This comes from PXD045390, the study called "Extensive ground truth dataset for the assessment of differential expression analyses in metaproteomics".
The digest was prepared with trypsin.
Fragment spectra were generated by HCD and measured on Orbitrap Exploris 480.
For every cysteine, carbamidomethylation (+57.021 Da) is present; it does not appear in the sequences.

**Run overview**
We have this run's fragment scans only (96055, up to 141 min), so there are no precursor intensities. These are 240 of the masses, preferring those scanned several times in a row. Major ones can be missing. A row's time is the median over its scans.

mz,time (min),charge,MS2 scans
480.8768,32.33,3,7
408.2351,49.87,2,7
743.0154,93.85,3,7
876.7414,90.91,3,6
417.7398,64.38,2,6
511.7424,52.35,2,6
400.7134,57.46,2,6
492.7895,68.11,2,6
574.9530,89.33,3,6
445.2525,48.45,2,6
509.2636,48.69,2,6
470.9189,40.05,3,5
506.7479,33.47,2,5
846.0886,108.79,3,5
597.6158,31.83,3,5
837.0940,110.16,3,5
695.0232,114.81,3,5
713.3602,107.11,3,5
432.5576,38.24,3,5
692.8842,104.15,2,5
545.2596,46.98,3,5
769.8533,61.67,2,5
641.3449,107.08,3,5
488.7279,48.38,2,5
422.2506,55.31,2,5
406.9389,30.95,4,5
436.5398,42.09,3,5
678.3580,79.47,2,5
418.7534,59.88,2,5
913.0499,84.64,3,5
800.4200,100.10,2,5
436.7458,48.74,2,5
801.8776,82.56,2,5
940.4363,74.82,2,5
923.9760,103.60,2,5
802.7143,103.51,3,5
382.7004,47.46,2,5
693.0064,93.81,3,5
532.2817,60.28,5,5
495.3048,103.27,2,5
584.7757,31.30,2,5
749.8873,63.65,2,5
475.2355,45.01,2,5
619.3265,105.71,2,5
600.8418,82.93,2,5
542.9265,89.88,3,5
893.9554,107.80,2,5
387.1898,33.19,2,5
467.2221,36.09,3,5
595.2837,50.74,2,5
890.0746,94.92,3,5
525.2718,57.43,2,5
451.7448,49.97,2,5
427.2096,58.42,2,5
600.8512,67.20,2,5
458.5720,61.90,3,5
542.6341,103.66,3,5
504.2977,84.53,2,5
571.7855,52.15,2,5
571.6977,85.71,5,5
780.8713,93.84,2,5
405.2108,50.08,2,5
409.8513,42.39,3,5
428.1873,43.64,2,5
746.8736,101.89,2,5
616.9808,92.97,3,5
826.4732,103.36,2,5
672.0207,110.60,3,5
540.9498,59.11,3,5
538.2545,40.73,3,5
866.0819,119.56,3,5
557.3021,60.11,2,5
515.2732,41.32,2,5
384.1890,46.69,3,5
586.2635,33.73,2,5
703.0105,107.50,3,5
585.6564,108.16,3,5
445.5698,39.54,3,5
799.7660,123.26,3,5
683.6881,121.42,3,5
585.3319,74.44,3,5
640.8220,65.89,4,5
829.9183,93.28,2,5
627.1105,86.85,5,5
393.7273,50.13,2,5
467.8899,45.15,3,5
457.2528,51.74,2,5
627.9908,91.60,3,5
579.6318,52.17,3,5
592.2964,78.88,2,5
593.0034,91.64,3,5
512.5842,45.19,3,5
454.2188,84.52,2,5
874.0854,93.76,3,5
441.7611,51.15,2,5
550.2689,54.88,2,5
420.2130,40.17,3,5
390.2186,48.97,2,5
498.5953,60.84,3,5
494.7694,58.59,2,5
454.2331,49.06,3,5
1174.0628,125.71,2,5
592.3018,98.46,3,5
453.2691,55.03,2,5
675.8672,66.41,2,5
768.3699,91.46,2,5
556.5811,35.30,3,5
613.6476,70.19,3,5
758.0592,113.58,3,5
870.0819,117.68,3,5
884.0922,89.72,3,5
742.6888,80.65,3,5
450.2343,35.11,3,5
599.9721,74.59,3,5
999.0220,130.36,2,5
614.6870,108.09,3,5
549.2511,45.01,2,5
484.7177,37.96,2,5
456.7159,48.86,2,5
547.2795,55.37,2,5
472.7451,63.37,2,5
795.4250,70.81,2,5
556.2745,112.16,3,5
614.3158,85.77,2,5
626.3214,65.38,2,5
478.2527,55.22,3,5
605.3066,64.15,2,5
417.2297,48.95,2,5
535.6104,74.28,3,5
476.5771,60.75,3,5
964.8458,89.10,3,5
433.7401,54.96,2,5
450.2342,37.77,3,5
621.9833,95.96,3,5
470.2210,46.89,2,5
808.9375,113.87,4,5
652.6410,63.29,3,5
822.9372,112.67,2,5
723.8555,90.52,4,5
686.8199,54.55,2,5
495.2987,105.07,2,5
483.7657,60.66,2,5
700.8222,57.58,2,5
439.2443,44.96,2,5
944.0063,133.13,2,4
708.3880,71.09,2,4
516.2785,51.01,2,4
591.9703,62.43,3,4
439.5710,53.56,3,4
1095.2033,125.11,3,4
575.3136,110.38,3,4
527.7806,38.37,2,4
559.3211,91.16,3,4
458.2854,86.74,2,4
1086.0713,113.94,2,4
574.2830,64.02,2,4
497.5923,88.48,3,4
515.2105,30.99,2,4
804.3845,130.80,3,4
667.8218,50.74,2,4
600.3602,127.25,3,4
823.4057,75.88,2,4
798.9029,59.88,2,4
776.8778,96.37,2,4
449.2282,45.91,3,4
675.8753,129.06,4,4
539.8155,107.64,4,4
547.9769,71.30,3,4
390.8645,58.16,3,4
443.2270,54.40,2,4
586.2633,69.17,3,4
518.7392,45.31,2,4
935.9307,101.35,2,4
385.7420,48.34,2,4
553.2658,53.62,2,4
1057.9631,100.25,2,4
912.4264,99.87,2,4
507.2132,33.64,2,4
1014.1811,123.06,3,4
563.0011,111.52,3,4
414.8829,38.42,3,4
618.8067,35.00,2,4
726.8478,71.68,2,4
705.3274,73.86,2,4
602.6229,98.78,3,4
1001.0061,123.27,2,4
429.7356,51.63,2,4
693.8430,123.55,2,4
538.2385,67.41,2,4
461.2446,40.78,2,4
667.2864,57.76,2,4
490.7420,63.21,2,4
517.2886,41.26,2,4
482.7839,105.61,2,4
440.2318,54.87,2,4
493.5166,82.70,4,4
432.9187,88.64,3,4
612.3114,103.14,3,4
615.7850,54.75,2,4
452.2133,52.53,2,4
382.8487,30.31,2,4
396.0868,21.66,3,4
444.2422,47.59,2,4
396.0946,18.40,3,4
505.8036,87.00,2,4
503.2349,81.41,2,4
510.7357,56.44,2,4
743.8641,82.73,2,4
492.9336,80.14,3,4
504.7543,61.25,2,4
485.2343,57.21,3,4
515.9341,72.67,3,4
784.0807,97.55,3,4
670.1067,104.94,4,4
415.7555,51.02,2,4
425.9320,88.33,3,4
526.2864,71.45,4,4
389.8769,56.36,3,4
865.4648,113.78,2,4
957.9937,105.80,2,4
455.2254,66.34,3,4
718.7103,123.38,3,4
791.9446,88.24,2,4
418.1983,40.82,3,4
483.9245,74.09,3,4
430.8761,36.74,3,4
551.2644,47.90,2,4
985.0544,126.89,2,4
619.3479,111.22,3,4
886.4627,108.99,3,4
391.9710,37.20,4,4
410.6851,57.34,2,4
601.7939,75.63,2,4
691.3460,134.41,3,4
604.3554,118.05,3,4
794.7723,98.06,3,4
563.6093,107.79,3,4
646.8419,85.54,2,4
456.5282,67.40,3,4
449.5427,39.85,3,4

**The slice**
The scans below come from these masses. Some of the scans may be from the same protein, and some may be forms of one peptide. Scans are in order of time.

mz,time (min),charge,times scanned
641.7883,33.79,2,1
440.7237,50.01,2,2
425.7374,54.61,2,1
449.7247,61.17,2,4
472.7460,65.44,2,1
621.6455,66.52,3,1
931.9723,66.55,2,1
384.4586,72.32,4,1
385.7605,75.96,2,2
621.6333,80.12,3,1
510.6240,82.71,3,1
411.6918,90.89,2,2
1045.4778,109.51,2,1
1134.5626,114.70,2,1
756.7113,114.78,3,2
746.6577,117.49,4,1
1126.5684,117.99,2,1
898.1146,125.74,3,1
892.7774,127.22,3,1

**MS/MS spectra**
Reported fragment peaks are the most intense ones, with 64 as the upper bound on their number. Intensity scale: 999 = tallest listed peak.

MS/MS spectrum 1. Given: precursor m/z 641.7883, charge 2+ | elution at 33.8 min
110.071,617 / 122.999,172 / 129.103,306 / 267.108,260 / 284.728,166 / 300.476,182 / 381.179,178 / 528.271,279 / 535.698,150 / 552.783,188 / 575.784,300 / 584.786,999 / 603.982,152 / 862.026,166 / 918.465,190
Putative IDs: not identified

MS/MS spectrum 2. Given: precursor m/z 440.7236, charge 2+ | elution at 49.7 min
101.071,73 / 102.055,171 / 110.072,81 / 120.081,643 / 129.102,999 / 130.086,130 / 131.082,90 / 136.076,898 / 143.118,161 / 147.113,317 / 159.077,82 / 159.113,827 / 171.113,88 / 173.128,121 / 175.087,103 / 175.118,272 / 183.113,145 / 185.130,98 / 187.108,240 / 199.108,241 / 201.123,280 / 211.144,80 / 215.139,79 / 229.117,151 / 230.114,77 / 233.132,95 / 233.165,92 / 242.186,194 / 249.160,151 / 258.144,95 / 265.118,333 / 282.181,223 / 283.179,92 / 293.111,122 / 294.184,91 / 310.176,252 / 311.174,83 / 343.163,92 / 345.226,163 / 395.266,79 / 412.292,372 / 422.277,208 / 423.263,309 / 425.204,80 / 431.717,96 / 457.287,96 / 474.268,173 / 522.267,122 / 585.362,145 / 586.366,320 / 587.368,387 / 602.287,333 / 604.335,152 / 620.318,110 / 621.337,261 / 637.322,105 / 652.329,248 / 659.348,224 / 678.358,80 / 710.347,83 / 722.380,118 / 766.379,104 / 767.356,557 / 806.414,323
Putative IDs:
- IDNLDYK, probability 99%
Ions assigned:
* 129.102 = y1-H2O
* 136.076 = Imm-Y
* 767.356 = y6
* 147.113 = y1
* 201.123 = a2
* 310.176 = y2
* 652.329 = y5
* 229.117 = b2
* 130.086 = y1-NH3
* 431.717 = p-H2O 2+
* 343.163 = b3
* 425.204 = y3
Further peaks fit a co-eluting peptide: SVAGTVFSDGKPR [z=3] - y1 175.118, b2 187.108, b3 258.144, y4 457.287, y6 659.348, y7 806.414

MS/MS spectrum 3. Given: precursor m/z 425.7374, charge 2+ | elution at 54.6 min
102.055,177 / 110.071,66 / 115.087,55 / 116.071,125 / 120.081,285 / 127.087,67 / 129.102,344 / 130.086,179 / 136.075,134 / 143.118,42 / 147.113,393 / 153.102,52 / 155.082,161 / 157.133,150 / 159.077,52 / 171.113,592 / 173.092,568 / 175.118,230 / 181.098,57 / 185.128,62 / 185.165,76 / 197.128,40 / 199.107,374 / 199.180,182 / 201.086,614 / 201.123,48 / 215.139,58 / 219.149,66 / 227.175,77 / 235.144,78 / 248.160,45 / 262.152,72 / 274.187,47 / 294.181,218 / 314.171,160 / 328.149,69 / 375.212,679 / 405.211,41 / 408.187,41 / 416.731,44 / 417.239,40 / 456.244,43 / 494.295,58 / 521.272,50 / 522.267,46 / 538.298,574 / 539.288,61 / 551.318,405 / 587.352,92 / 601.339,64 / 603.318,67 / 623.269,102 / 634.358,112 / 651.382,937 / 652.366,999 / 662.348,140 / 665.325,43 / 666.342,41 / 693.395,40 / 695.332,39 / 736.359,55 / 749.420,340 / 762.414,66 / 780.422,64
Putative IDs:
- TPTGSLFK, probability 99%
Ions assigned:
* 652.366 = y6
* 375.212 = y7 2+
* 171.113 = a2
* 551.318 = y5
* 147.113 = y1
* 199.107 = b2
* 129.102 = y1-H2O
* 749.420 = y7
* 120.081 = Imm-F
* 294.181 = y2
* 130.086 = y1-NH3
* 634.358 = y6-H2O
* 494.295 = y4
* 181.098 = b2-H2O
* 159.077 = internal TG
* 201.123 = internal SL
* 416.731 = p-H2O 2+
* 456.244 = internal PTGSL
* 405.211 = internal GSLF

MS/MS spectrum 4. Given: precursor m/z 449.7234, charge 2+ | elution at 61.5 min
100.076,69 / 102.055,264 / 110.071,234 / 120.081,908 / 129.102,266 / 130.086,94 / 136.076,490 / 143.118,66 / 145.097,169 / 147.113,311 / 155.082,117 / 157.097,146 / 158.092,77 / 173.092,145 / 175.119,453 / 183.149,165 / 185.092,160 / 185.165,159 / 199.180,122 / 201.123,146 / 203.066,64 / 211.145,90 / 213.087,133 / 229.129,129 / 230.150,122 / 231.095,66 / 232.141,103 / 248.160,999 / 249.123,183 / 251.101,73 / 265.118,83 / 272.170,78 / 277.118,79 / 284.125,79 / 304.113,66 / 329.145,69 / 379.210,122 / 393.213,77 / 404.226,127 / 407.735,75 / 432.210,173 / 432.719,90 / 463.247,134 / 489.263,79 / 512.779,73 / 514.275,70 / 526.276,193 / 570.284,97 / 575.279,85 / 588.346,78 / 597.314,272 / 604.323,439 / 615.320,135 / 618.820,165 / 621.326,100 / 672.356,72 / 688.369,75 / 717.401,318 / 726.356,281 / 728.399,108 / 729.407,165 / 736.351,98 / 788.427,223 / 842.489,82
Putative IDs:
- ATEAFFGR, probability 99%
Ions assigned:
* 120.081 = Imm-F
* 175.119 = y1
* 726.356 = y6
* 597.314 = y5
* 102.055 = Imm-E
* 526.276 = y4
* 145.097 = a2
* 173.092 = b2
* 379.210 = y3
* 155.082 = b2-H2O
* 232.141 = y2
* 284.125 = b3-H2O
* 158.092 = y1-NH3

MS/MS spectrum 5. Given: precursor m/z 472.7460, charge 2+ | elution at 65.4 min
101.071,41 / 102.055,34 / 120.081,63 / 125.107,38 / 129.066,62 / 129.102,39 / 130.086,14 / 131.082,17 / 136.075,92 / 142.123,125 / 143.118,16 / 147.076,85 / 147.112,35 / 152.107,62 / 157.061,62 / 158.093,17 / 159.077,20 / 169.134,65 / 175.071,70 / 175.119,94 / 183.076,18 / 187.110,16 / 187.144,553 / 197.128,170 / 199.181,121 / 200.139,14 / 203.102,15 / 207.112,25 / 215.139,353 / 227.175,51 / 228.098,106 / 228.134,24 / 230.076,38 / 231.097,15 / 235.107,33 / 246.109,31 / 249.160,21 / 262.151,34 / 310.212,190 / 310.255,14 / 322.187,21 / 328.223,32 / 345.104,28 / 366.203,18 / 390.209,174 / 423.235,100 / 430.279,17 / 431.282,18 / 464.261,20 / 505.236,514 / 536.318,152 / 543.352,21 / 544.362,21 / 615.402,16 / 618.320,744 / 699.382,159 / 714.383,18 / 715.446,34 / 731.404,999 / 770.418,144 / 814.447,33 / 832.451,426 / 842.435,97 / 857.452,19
Putative IDs:
- SSAYLTFR, probability 99%
Ions assigned:
* 699.382 = y5
* 536.318 = y4
* 770.418 = y6
* 228.098 = b3-H2O
* 423.235 = y3
* 175.119 = y1
* 136.075 = Imm-Y
* 147.076 = a2
* 175.071 = b2
* 120.081 = Imm-F
* 157.061 = b2-H2O
* 246.109 = b3
* 322.187 = y2
* 857.452 = y7
* 158.093 = y1-NH3

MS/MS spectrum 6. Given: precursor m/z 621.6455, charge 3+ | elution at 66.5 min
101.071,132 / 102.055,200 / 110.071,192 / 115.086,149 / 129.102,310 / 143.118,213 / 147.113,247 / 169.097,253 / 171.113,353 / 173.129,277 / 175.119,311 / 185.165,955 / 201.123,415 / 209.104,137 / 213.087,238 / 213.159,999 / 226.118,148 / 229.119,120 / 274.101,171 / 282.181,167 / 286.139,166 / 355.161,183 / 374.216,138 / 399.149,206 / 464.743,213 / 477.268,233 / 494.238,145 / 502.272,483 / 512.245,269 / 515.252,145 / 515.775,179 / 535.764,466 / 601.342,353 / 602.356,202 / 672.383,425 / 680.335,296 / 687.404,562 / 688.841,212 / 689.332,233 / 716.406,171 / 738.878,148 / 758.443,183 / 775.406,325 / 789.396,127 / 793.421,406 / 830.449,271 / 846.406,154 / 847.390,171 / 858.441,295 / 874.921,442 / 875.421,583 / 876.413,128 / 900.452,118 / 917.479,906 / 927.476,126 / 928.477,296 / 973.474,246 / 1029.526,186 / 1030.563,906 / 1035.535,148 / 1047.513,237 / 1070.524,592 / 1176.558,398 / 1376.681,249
Putative IDs:
- AASGPQPAIPDGEAVQQAR, probability 90%
Ions assigned:
* 1070.524 = y10
* 502.272 = y4
* 535.764 = y10 2+
* 672.383 = y6
* 793.421 = b9
* 601.342 = y5
* 775.406 = b9-H2O
* 175.119 = y1
* 680.335 = b8
* 858.441 = y8
* 512.245 = b6
* 973.474 = y9
* 399.149 = internal PDGE
* 102.055 = Imm-E
* 282.181 = internal PAI
* 115.086 = a2
* 494.238 = b6-H2O
* 374.216 = y3
* 101.071 = Imm-Q

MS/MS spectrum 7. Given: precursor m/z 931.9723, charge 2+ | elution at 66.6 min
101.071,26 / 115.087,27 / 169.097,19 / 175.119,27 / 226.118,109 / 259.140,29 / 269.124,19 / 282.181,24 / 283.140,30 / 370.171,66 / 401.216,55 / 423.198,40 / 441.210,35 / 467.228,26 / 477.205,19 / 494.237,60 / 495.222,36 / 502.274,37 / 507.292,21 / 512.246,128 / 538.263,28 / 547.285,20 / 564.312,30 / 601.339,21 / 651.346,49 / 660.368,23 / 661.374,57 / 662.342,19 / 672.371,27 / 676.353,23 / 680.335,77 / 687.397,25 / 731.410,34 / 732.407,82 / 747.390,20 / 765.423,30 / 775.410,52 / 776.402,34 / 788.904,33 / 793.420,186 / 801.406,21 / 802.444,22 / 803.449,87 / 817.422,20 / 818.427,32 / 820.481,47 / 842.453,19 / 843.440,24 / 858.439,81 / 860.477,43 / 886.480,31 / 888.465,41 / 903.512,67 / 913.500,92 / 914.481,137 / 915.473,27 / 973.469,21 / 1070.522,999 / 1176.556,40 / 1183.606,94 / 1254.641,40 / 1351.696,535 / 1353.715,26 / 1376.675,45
The same neutral mass as scan 6, in a different charge state and at about the same time. Shared peaks include scan 6's b9, y1, y4, y5, y6, y8, y9 and y10.
Putative IDs:
- AASGPQPAIPDGEAVQQAR, probability 99%
Ions assigned:
* 1070.522 = y10
* 1351.696 = y13
* 793.420 = b9
* 512.246 = b6
* 226.118 = internal PQ
* 1183.606 = y11
* 858.439 = y8
* 680.335 = b8
* 370.171 = internal SGPQ
* 494.237 = b6-H2O
* 775.410 = b9-H2O
* 1254.641 = y12
* 502.274 = y4
* 495.222 = b6-NH3
* 776.402 = b9-NH3
* 788.904 = y15 2+
* 283.140 = internal GPQ
* 765.423 = a9
* 672.371 = y6
* 115.087 = a2
* 175.119 = y1
* 101.071 = Imm-Q
* 282.181 = internal PAI
* 676.353 = y13 2+
* 601.339 = y5
* 973.469 = y9
* 507.292 = internal PQPAI
* 817.422 = y16 2+
* 169.097 = internal PA
* 269.124 = b4-H2O

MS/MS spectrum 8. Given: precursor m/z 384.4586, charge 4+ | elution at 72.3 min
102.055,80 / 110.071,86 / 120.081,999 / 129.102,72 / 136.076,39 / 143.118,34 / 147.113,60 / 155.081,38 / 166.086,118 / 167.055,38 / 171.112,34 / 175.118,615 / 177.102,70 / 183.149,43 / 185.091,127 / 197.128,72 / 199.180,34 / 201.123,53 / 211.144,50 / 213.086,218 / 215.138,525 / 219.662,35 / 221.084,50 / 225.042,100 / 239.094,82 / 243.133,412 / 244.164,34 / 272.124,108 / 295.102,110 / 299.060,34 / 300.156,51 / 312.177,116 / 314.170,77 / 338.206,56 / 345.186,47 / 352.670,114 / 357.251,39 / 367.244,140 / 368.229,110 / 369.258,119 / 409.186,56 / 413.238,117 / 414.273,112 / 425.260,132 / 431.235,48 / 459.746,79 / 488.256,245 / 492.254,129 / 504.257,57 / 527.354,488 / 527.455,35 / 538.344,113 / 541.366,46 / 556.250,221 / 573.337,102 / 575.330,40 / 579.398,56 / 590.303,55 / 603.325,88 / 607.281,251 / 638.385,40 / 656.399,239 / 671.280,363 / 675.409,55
Putative IDs:
- LEIGFGGGEHLIHR, probability 99%
Ions assigned:
* 120.081 = Imm-F
* 175.118 = y1
* 215.138 = a2
* 243.133 = b2
* 488.256 = y9 2+
* 425.260 = y3
* 413.238 = b4
* 312.177 = y2
* 538.344 = y4
* 110.071 = Imm-H
* 102.055 = Imm-E
* 459.746 = y8 2+
* 338.206 = y5 2+
* 675.409 = y5
* 590.303 = y11 2+
* 300.156 = internal EIG
* 431.235 = y7 2+
* 143.118 = internal IG-CO
* 171.112 = internal IG

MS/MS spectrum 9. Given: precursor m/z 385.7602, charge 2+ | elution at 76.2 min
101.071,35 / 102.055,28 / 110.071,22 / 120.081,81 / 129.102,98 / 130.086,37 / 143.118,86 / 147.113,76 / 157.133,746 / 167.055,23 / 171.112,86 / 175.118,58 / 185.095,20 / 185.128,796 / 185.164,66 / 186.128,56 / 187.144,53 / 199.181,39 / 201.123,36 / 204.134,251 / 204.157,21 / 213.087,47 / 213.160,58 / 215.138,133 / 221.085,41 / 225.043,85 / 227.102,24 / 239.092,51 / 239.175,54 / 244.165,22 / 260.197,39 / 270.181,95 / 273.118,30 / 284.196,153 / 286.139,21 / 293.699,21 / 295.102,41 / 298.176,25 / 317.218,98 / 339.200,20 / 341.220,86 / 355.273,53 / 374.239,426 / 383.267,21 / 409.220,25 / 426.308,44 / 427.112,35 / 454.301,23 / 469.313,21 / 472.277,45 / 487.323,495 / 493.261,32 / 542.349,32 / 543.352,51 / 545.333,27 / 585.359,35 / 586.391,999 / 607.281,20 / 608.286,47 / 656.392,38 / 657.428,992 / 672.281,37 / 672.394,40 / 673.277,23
Putative IDs:
- IAVLGLGK, probability 99%
Ions assigned:
* 586.391 = y6
* 657.428 = y7
* 185.128 = b2
* 157.133 = a2
* 487.323 = y5
* 374.239 = y4
* 204.134 = y2
* 284.196 = b3
* 129.102 = y1-H2O
* 317.218 = y3
* 270.181 = internal VLG
* 143.118 = internal AV-CO
* 171.112 = internal AV
* 341.220 = internal AVLG
* 147.113 = y1
* 185.164 = internal VL-CO
* 213.160 = internal VL
* 426.308 = a5
* 130.086 = y1-NH3
* 454.301 = b5
* 244.165 = y5 2+
* 293.699 = y6 2+
* 383.267 = internal VLGL

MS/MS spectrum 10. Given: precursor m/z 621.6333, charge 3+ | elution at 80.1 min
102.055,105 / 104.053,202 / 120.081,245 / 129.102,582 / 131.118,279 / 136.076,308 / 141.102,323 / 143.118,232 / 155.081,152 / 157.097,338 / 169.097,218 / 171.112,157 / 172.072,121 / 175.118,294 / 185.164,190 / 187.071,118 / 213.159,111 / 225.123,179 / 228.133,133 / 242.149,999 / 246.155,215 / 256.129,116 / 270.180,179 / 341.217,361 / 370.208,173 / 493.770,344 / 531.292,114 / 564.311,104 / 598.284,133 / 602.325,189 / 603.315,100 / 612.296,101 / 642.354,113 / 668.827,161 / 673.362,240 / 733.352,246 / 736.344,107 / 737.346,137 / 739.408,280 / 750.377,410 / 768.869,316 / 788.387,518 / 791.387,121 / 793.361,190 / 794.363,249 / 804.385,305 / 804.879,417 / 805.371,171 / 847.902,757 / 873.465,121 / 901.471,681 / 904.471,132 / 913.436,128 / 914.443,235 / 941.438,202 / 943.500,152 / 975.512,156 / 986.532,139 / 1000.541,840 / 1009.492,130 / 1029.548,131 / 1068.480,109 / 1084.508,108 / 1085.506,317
Putative IDs:
- APSAAEMDICRPFIER, probability 99%
Ions assigned:
* 847.902 = y14 2+
* 141.102 = a2
* 768.869 = y12 2+
* 804.385 = y13 2+
* 175.118 = y1
* 733.352 = y11 2+
* 120.081 = Imm-F
* 169.097 = b2
* 104.053 = Imm-M
* 668.827 = y10 2+
* 228.133 = a3
* 256.129 = b3
* 102.055 = Imm-E
* 564.311 = y4
Further peaks fit a co-eluting peptide: LQVLDAAAVDAR [z=2] - b2 242.149, y2 246.155, b3 341.217, y6 602.325, y7 673.362, y8 788.387, y9 901.471, y10 1000.541

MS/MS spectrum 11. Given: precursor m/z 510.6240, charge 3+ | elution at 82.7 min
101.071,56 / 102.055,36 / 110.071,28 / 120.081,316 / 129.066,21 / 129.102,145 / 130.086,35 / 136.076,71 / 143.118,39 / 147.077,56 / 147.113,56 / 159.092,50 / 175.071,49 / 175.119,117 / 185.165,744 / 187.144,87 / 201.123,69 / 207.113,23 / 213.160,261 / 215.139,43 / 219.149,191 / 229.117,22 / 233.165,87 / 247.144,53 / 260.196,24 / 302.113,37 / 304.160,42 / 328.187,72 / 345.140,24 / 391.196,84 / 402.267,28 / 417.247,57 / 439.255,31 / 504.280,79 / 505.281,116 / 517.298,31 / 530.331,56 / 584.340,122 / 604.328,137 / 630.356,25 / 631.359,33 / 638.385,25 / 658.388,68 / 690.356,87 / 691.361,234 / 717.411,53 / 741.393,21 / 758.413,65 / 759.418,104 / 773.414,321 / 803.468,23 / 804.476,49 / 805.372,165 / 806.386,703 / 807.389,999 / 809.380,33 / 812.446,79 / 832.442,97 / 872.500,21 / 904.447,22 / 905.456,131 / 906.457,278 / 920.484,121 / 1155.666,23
Putative IDs: no reliable match
Some peaks fit a peptide that may have been co-isolated: IVDWLSER [z=2] - y1 175.119, b2 213.160, y2 304.160, b3 328.187, y3 391.196, y4 504.280, y5 690.356, y7 904.447

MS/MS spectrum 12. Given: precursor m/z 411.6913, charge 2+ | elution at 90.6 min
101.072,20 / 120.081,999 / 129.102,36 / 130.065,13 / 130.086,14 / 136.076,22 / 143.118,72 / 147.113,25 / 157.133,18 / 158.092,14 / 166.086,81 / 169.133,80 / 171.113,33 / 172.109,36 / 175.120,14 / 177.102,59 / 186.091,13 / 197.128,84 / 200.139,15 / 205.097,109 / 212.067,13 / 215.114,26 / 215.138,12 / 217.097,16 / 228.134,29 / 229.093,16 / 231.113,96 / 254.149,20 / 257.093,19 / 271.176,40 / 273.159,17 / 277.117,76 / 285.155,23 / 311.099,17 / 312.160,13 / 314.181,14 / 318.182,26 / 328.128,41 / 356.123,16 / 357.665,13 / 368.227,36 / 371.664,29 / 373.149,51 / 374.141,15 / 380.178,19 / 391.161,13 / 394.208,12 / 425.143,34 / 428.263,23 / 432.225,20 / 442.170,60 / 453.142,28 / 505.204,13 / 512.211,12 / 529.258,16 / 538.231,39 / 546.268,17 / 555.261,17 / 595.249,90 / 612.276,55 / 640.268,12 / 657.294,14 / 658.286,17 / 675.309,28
Putative IDs: no reliable match

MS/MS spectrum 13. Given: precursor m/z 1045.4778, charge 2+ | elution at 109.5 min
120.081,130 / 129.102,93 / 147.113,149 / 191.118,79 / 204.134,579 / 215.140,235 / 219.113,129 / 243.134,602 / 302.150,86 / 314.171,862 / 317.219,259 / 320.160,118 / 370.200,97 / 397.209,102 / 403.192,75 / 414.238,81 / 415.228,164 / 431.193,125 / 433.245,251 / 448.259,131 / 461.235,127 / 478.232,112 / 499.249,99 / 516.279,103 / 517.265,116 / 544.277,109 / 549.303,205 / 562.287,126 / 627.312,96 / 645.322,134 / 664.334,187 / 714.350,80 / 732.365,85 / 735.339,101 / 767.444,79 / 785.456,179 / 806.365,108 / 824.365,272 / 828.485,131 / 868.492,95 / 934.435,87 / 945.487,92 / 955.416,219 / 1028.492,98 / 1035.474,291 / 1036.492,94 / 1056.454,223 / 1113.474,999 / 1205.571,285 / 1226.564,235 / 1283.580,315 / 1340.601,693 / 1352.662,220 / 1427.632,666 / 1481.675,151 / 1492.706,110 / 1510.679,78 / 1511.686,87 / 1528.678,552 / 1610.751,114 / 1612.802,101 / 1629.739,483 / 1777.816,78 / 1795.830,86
Putative IDs:
- LEAFTTSGGLGTMCDTMLGK, probability 99%
Ions assigned:
* 1113.474 = y10
* 314.171 = b3
* 1340.601 = y13
* 1427.632 = y14
* 243.134 = b2
* 204.134 = y2
* 1528.678 = y15
* 1629.739 = y16
* 1283.580 = y12
* 824.365 = y7
* 317.219 = y3
* 433.245 = a4
* 215.140 = a2
* 1226.564 = y11
* 1056.454 = y9
* 549.303 = y5
* 664.334 = y6
* 147.113 = y1
* 645.322 = b6-H2O
* 448.259 = y4
* 120.081 = Imm-F
* 219.113 = internal AF
* 461.235 = b4
* 562.287 = b5
* 320.160 = internal AFT
* 544.277 = b5-H2O
* 129.102 = y1-H2O
* 1511.686 = y15-H2O isotope
* 302.150 = internal AFT-H2O
* 191.118 = internal AF-CO
* 1510.679 = y15-H2O

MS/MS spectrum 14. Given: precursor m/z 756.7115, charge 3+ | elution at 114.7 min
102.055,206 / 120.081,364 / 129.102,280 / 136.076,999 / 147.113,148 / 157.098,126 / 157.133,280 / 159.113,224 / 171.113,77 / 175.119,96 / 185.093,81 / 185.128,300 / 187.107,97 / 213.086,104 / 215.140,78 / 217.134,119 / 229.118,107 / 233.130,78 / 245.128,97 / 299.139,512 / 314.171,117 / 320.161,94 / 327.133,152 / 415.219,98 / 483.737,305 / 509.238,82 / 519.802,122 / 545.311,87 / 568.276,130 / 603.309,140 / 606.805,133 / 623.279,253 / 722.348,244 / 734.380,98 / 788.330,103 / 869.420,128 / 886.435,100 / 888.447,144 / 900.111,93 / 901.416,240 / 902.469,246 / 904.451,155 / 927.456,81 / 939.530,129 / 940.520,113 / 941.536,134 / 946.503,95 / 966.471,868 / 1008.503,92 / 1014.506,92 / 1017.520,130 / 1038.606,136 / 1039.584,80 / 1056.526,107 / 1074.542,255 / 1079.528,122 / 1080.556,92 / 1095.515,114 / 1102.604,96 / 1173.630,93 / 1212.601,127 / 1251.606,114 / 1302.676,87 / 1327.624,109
Putative IDs:
- ALETPSTGFIGVEPFVNSM(ox)QK, probability 99%
Ions assigned:
* 966.471 = y8
* 120.081 = Imm-F
* 483.737 = y8 2+
* 185.128 = b2
* 129.102 = y1-H2O
* 157.133 = a2
* 1074.542 = b11
* 623.279 = y5
* 902.469 = y8-CH4SO
* 722.348 = y6
* 102.055 = Imm-E
* 904.451 = b9
* 147.113 = y1
* 1017.520 = b10
* 869.420 = y7
* 157.098 = internal GV
* 217.134 = internal PF-CO
* 314.171 = b3
* 1251.606 = y11
* 1095.515 = y9
* 229.118 = internal VE
* 1056.526 = b11-H2O
* 886.435 = b9-H2O
* 415.219 = b4
* 245.128 = internal PF
* 1173.630 = b12
* 1302.676 = b13
* 509.238 = y4
* 185.093 = internal PS
* 927.456 = y17 2+
* 171.113 = internal IG

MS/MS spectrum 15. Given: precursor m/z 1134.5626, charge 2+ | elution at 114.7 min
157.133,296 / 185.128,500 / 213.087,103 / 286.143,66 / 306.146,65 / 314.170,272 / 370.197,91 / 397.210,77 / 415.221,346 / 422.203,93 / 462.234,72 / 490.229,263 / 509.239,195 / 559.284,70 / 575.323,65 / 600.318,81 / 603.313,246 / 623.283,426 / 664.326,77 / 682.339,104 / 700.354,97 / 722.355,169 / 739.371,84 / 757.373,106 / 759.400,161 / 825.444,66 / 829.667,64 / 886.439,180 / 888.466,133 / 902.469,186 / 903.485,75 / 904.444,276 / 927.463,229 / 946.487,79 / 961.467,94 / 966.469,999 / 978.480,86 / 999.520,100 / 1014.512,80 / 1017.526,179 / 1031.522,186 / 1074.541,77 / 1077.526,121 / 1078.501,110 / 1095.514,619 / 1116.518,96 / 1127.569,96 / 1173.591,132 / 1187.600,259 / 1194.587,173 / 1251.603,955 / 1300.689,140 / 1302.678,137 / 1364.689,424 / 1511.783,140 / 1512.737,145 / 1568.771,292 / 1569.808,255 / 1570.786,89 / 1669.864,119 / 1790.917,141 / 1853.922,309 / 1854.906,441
The same neutral mass as scan 14, in a different charge state and at about the same time. Recurring here: that scan's b13, y4, y5, y6, y8, y9, y11 and y17 2+.
Putative IDs:
- ALETPSTGFIGVEPFVNSM(ox)QK, probability 99%
Ions assigned:
* 966.469 = y8
* 1251.603 = y11
* 1095.514 = y9
* 185.128 = b2
* 623.283 = y5
* 1364.689 = y12
* 415.221 = b4
* 1853.922 = y17
* 157.133 = a2
* 1568.771 = y14
* 904.444 = b9
* 314.170 = b3
* 490.229 = internal PSTGF
* 1187.600 = y11-CH4SO
* 603.313 = internal PSTGFI
* 927.463 = y17 2+
* 509.239 = y4
* 902.469 = y8-CH4SO
* 1031.522 = y9-CH4SO
* 886.439 = b9-H2O
* 1017.526 = b10
* 1194.587 = y10
* 722.355 = y6
* 1511.783 = y13
* 1300.689 = y12-CH4SO
* 1302.678 = b13
* 1078.501 = y9-NH3
* 757.373 = b8
* 682.339 = b7-H2O
* 999.520 = b10-H2O
* 700.354 = b7
* 422.203 = y3
* 739.371 = b8-H2O
* 397.210 = b4-H2O
* 1074.541 = b11
* 559.284 = y5-CH4SO
* 286.143 = internal TPS
* 306.146 = internal TGF

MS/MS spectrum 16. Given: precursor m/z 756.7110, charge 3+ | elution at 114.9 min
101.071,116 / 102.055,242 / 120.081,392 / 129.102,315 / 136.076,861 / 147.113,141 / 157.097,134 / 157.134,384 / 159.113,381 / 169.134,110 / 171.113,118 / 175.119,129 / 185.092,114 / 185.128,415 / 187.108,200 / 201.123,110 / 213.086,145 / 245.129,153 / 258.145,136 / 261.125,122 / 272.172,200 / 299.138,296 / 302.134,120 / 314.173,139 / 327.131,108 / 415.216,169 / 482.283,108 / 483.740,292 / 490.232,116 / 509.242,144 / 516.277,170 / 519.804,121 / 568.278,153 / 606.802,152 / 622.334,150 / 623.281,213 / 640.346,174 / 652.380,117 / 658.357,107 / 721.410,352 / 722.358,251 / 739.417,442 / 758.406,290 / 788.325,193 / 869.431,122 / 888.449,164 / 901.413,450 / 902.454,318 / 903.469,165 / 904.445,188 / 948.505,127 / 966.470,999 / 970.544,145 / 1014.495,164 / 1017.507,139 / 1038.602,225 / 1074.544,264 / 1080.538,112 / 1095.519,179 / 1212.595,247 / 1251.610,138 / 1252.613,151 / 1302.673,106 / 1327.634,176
The same neutral mass as scan 15, in a different charge state and at about the same time. Shared peaks include scan 15's b11, b13, y4, y5, y6, y8, y9 and y11.
Putative IDs:
- ALETPSTGFIGVEPFVNSM(ox)QK, probability 99%
Ions assigned:
* 966.470 = y8
* 185.128 = b2
* 120.081 = Imm-F
* 157.134 = a2
* 129.102 = y1-H2O
* 483.740 = y8 2+
* 1074.544 = b11
* 722.358 = y6
* 102.055 = Imm-E
* 623.281 = y5
* 904.445 = b9
* 1095.519 = y9
* 415.216 = b4
* 1252.613 = y11 isotope
* 509.242 = y4
* 147.113 = y1
* 314.173 = b3
* 1017.507 = b10
* 1251.610 = y11
* 258.145 = y2-NH3
* 869.431 = y7
* 490.232 = internal PSTGF
* 101.071 = Imm-Q
* 658.357 = y6-CH4SO
* 1302.673 = b13

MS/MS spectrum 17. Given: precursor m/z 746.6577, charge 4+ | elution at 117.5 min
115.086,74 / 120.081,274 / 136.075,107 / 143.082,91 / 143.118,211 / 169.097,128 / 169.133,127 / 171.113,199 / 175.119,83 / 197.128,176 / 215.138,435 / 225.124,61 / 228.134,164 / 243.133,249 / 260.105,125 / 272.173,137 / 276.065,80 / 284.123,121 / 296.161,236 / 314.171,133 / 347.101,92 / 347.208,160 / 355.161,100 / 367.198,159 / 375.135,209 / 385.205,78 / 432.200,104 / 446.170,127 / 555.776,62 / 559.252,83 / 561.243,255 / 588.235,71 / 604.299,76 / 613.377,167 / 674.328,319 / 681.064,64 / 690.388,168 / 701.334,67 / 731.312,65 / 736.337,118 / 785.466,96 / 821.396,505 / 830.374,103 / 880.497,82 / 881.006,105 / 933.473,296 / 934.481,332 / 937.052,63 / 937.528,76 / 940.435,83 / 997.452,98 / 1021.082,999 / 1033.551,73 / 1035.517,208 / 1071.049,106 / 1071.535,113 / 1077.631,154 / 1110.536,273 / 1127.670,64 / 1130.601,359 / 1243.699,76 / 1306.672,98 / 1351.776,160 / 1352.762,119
Putative IDs:
- EIAAADCVIPAIASLHPQDLLTAPVNKR, probability 90%
Ions assigned:
* 1021.082 = y19 2+
* 215.138 = a2
* 243.133 = b2
* 296.161 = b3-H2O
* 375.135 = internal DCV
* 613.377 = y5
* 1351.776 = y12
* 367.198 = b4-H2O
* 1077.631 = y20 2+
* 314.171 = b3
* 446.170 = internal ADCV
* 881.006 = y16 2+ isotope
* 830.374 = b8
* 785.466 = y7
* 347.101 = internal ADC
* 175.119 = y1
* 880.497 = y16 2+
* 385.205 = b4
* 731.312 = b7
* 681.064 = y19 3+
* 937.052 = y17 2+
* 225.124 = b2-H2O
Further peaks fit a co-eluting peptide: VAGFPQEHMLPVLFIECPR [z=3] - b2 171.113, b3 228.134, y2 272.173, y3 432.200, y4 561.243, y5 674.328, y6 821.396, y7 934.481, y8 1033.551, y9 1130.601, y10 1243.699, b12 1306.672

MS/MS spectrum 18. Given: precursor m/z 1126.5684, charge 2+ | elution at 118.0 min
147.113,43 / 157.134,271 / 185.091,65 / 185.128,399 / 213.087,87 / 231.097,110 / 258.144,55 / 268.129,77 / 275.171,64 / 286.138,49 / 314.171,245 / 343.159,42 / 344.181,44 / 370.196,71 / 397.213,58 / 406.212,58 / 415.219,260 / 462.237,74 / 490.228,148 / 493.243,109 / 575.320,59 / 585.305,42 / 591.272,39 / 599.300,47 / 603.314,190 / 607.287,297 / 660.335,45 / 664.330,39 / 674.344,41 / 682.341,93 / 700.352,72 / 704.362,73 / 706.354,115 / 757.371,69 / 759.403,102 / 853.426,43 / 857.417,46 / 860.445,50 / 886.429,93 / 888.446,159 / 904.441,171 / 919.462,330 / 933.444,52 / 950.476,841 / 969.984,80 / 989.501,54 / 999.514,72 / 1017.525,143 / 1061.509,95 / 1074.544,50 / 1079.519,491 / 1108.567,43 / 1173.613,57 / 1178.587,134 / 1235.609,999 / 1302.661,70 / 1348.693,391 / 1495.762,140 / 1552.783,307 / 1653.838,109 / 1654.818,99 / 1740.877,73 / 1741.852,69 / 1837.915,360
Compared with scan 15, this peptide measures about 15.99 Da lighter. The peaks in common include scan 15's b3, b4, b7, b8, b9, b10, b11 and b13. Moved by the same mass: scan 15's y3 to 406.212, y4 to 493.243, y5 to 607.287, y6 to 706.354, y8 to 950.476.
Putative IDs:
- ALETPSTGFIGVEPFVNSMQK, probability 99%
Ions assigned:
* 1235.609 = y11
* 950.476 = y8
* 1079.519 = y9
* 185.128 = b2
* 1348.693 = y12
* 1837.915 = y17
* 919.462 = y17 2+
* 1552.783 = y14
* 607.287 = y5
* 157.134 = a2
* 415.219 = b4
* 314.171 = b3
* 603.314 = internal PSTGFI
* 904.441 = b9
* 490.228 = internal PSTGF
* 1017.525 = b10
* 1495.762 = y13
* 1178.587 = y10
* 706.354 = y6
* 231.097 = internal ET
* 1653.838 = y15
* 493.243 = y4
* 1061.509 = y9-H2O
* 682.341 = b7-H2O
* 886.429 = b9-H2O
* 213.087 = internal ET-H2O
* 969.984 = y18 2+
* 268.129 = internal TPS-H2O
* 1740.877 = y16
* 999.514 = b10-H2O
* 700.352 = b7
* 1302.661 = b13
* 757.371 = b8
* 185.091 = internal PS
* 275.171 = y2
* 406.212 = y3
* 397.213 = b4-H2O
* 1173.613 = b12
* 258.144 = y2-NH3
* 933.444 = y8-NH3
* 1074.544 = b11
* 286.138 = internal TPS
* 599.300 = b6
* 344.181 = internal LET
* 147.113 = y1
* 853.426 = y7
* 343.159 = internal PSTG

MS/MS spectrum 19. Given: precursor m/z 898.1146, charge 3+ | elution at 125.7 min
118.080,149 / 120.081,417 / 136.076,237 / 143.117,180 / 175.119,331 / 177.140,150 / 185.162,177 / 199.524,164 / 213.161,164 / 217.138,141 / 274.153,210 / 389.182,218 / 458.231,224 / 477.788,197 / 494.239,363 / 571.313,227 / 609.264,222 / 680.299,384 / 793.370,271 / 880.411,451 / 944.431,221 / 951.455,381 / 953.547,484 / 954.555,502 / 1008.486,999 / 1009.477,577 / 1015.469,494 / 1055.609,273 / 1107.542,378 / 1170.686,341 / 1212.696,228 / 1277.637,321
Putative IDs:
- GLM(ox)APQCGLAPGFVGIVGASLADGFDR, probability 99%
Ions assigned:
* 1008.486 = y10
* 1015.469 = b10
* 880.411 = y8
* 120.081 = Imm-F
* 680.299 = y6
* 951.455 = y9
* 1107.542 = y11
* 494.239 = y4
* 175.119 = y1
* 1277.637 = y13
* 793.370 = y7
* 609.264 = y5
* 944.431 = b9
* 389.182 = b4
* 143.117 = a2
* 213.161 = internal IV

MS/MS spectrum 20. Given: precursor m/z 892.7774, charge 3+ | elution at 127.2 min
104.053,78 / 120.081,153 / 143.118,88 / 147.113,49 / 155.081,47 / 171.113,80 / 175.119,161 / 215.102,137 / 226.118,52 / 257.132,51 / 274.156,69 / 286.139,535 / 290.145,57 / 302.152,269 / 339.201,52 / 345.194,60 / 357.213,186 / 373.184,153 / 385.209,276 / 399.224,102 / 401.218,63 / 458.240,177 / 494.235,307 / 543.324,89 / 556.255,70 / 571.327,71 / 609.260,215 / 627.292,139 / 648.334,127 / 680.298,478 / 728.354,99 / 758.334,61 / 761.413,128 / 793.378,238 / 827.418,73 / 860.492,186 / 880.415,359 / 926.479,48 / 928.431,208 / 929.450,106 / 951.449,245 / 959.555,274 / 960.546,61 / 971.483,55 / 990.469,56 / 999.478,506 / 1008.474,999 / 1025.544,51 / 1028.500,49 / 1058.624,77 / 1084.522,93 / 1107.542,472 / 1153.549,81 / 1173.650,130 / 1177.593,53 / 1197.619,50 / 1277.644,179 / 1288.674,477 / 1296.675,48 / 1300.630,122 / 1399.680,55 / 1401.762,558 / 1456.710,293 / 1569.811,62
Relative to scan 19, this peptide measures about 16.01 Da lighter. Recurring here: that scan's y5, y6, y7, y8, y9, y10, y11 and y13. Moved by the same mass: scan 19's b9 to 928.431, b10 to 999.478.
Putative IDs:
- GLMAPQCGLAPGFVGIVGASLADGFDR, probability 99%
Ions assigned:
* 1008.474 = y10
* 999.478 = b10
* 680.298 = y6
* 1107.542 = y11
* 880.415 = y8
* 494.235 = y4
* 1456.710 = b15
* 302.152 = b3
* 951.449 = y9
* 793.378 = y7
* 609.260 = y5
* 928.431 = b9
* 1277.644 = y13
* 458.240 = internal PGFVG
* 175.119 = y1
* 373.184 = b4
* 120.081 = Imm-F
* 627.292 = internal PQCGLA
* 1300.630 = b13
* 143.118 = a2
* 1153.549 = b12
* 171.113 = b2
* 104.053 = Imm-M
* 571.327 = internal PGFVGI
* 556.255 = internal PQCGL
* 274.156 = a3
* 401.218 = internal PGFV
* 1569.811 = b16
* 758.334 = b7
* 345.194 = a4
* 290.145 = y2
* 990.469 = y10-H2O
* 1399.680 = b14
* 971.483 = a10
* 226.118 = internal PQ
* 339.201 = internal GLAP
* 155.081 = internal PG
Further peaks fit a co-eluting peptide: VDAVIDDVVVLSEWVK [z=2] - y1 147.113, b2 215.102, b3 286.139, b4 385.209, y5 648.334, y6 761.413, b8 827.418, y7 860.492, b9 926.479, y8 959.555, b10 1025.544, y9 1058.624, y10 1173.650, y11 1288.674, y12 1401.762

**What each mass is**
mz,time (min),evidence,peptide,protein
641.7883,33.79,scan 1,not assigned,-
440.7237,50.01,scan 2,IDNLDYK,L-lysine dehydrogenase (Q1MMD5)
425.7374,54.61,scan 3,TPTGSLFK,L-lysine dehydrogenase (Q1MMD5)
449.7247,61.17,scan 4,ATEAFFGR,trmB
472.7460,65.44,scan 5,SSAYLTFR,trmB
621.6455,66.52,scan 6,AASGPQPAIPDGEAVQQAR,Type-4 uracil-DNA glycosylase (Q1MJB4)
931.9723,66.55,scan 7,AASGPQPAIPDGEAVQQAR,Type-4 uracil-DNA glycosylase (Q1MJB4)
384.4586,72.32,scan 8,LEIGFGGGEHLIHR,trmB
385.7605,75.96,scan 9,IAVLGLGK,L-lysine dehydrogenase (Q1MMD5)
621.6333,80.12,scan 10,APSAAEMDICRPFIER,Type-4 uracil-DNA glycosylase (Q1MJB4)
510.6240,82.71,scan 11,not assigned,-
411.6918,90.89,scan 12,not assigned,-
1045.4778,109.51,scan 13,LEAFTTSGGLGTMCDTMLGK,L-lysine dehydrogenase (Q1MMD5)
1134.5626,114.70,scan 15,ALETPSTGFIGVEPFVNSM(ox)QK,trmB
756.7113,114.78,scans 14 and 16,ALETPSTGFIGVEPFVNSM(ox)QK,trmB
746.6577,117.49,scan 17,EIAAADCVIPAIASLHPQDLLTAPVNKR,Type-4 uracil-DNA glycosylase (Q1MJB4)
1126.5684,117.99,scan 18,ALETPSTGFIGVEPFVNSMQK,trmB
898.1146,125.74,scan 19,GLM(ox)APQCGLAPGFVGIVGASLADGFDR,L-lysine dehydrogenase (Q1MMD5)
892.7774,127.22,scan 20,GLMAPQCGLAPGFVGIVGASLADGFDR,L-lysine dehydrogenase (Q1MMD5)

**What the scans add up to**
- Scans 2, 3, 9, 13, 19 and 20: 5 peptides of L-lysine dehydrogenase (RL0376, Q1MMD5, Rhizobium johnstonii). These scans cover residues 6-13, 111-137, 202-228 and 346-353 of its 360 residues.
- Scans 4, 5, 8, 14, 15, 16 and 18: 4 peptides of tRNA (guanine-N(7)-)-methyltransferase (trmB, Q1MMC3, Rhizobium johnstonii). These scans cover residues 10-17, 63-97 and 224-231 of its 233 residues.
- Scans 6, 7, 10 and 17: 3 peptides of Type-4 uracil-DNA glycosylase (RL1451, Q1MJB4, Rhizobium johnstonii). These scans cover residues 84-102, 199-214 and 251-278 of its 299 residues.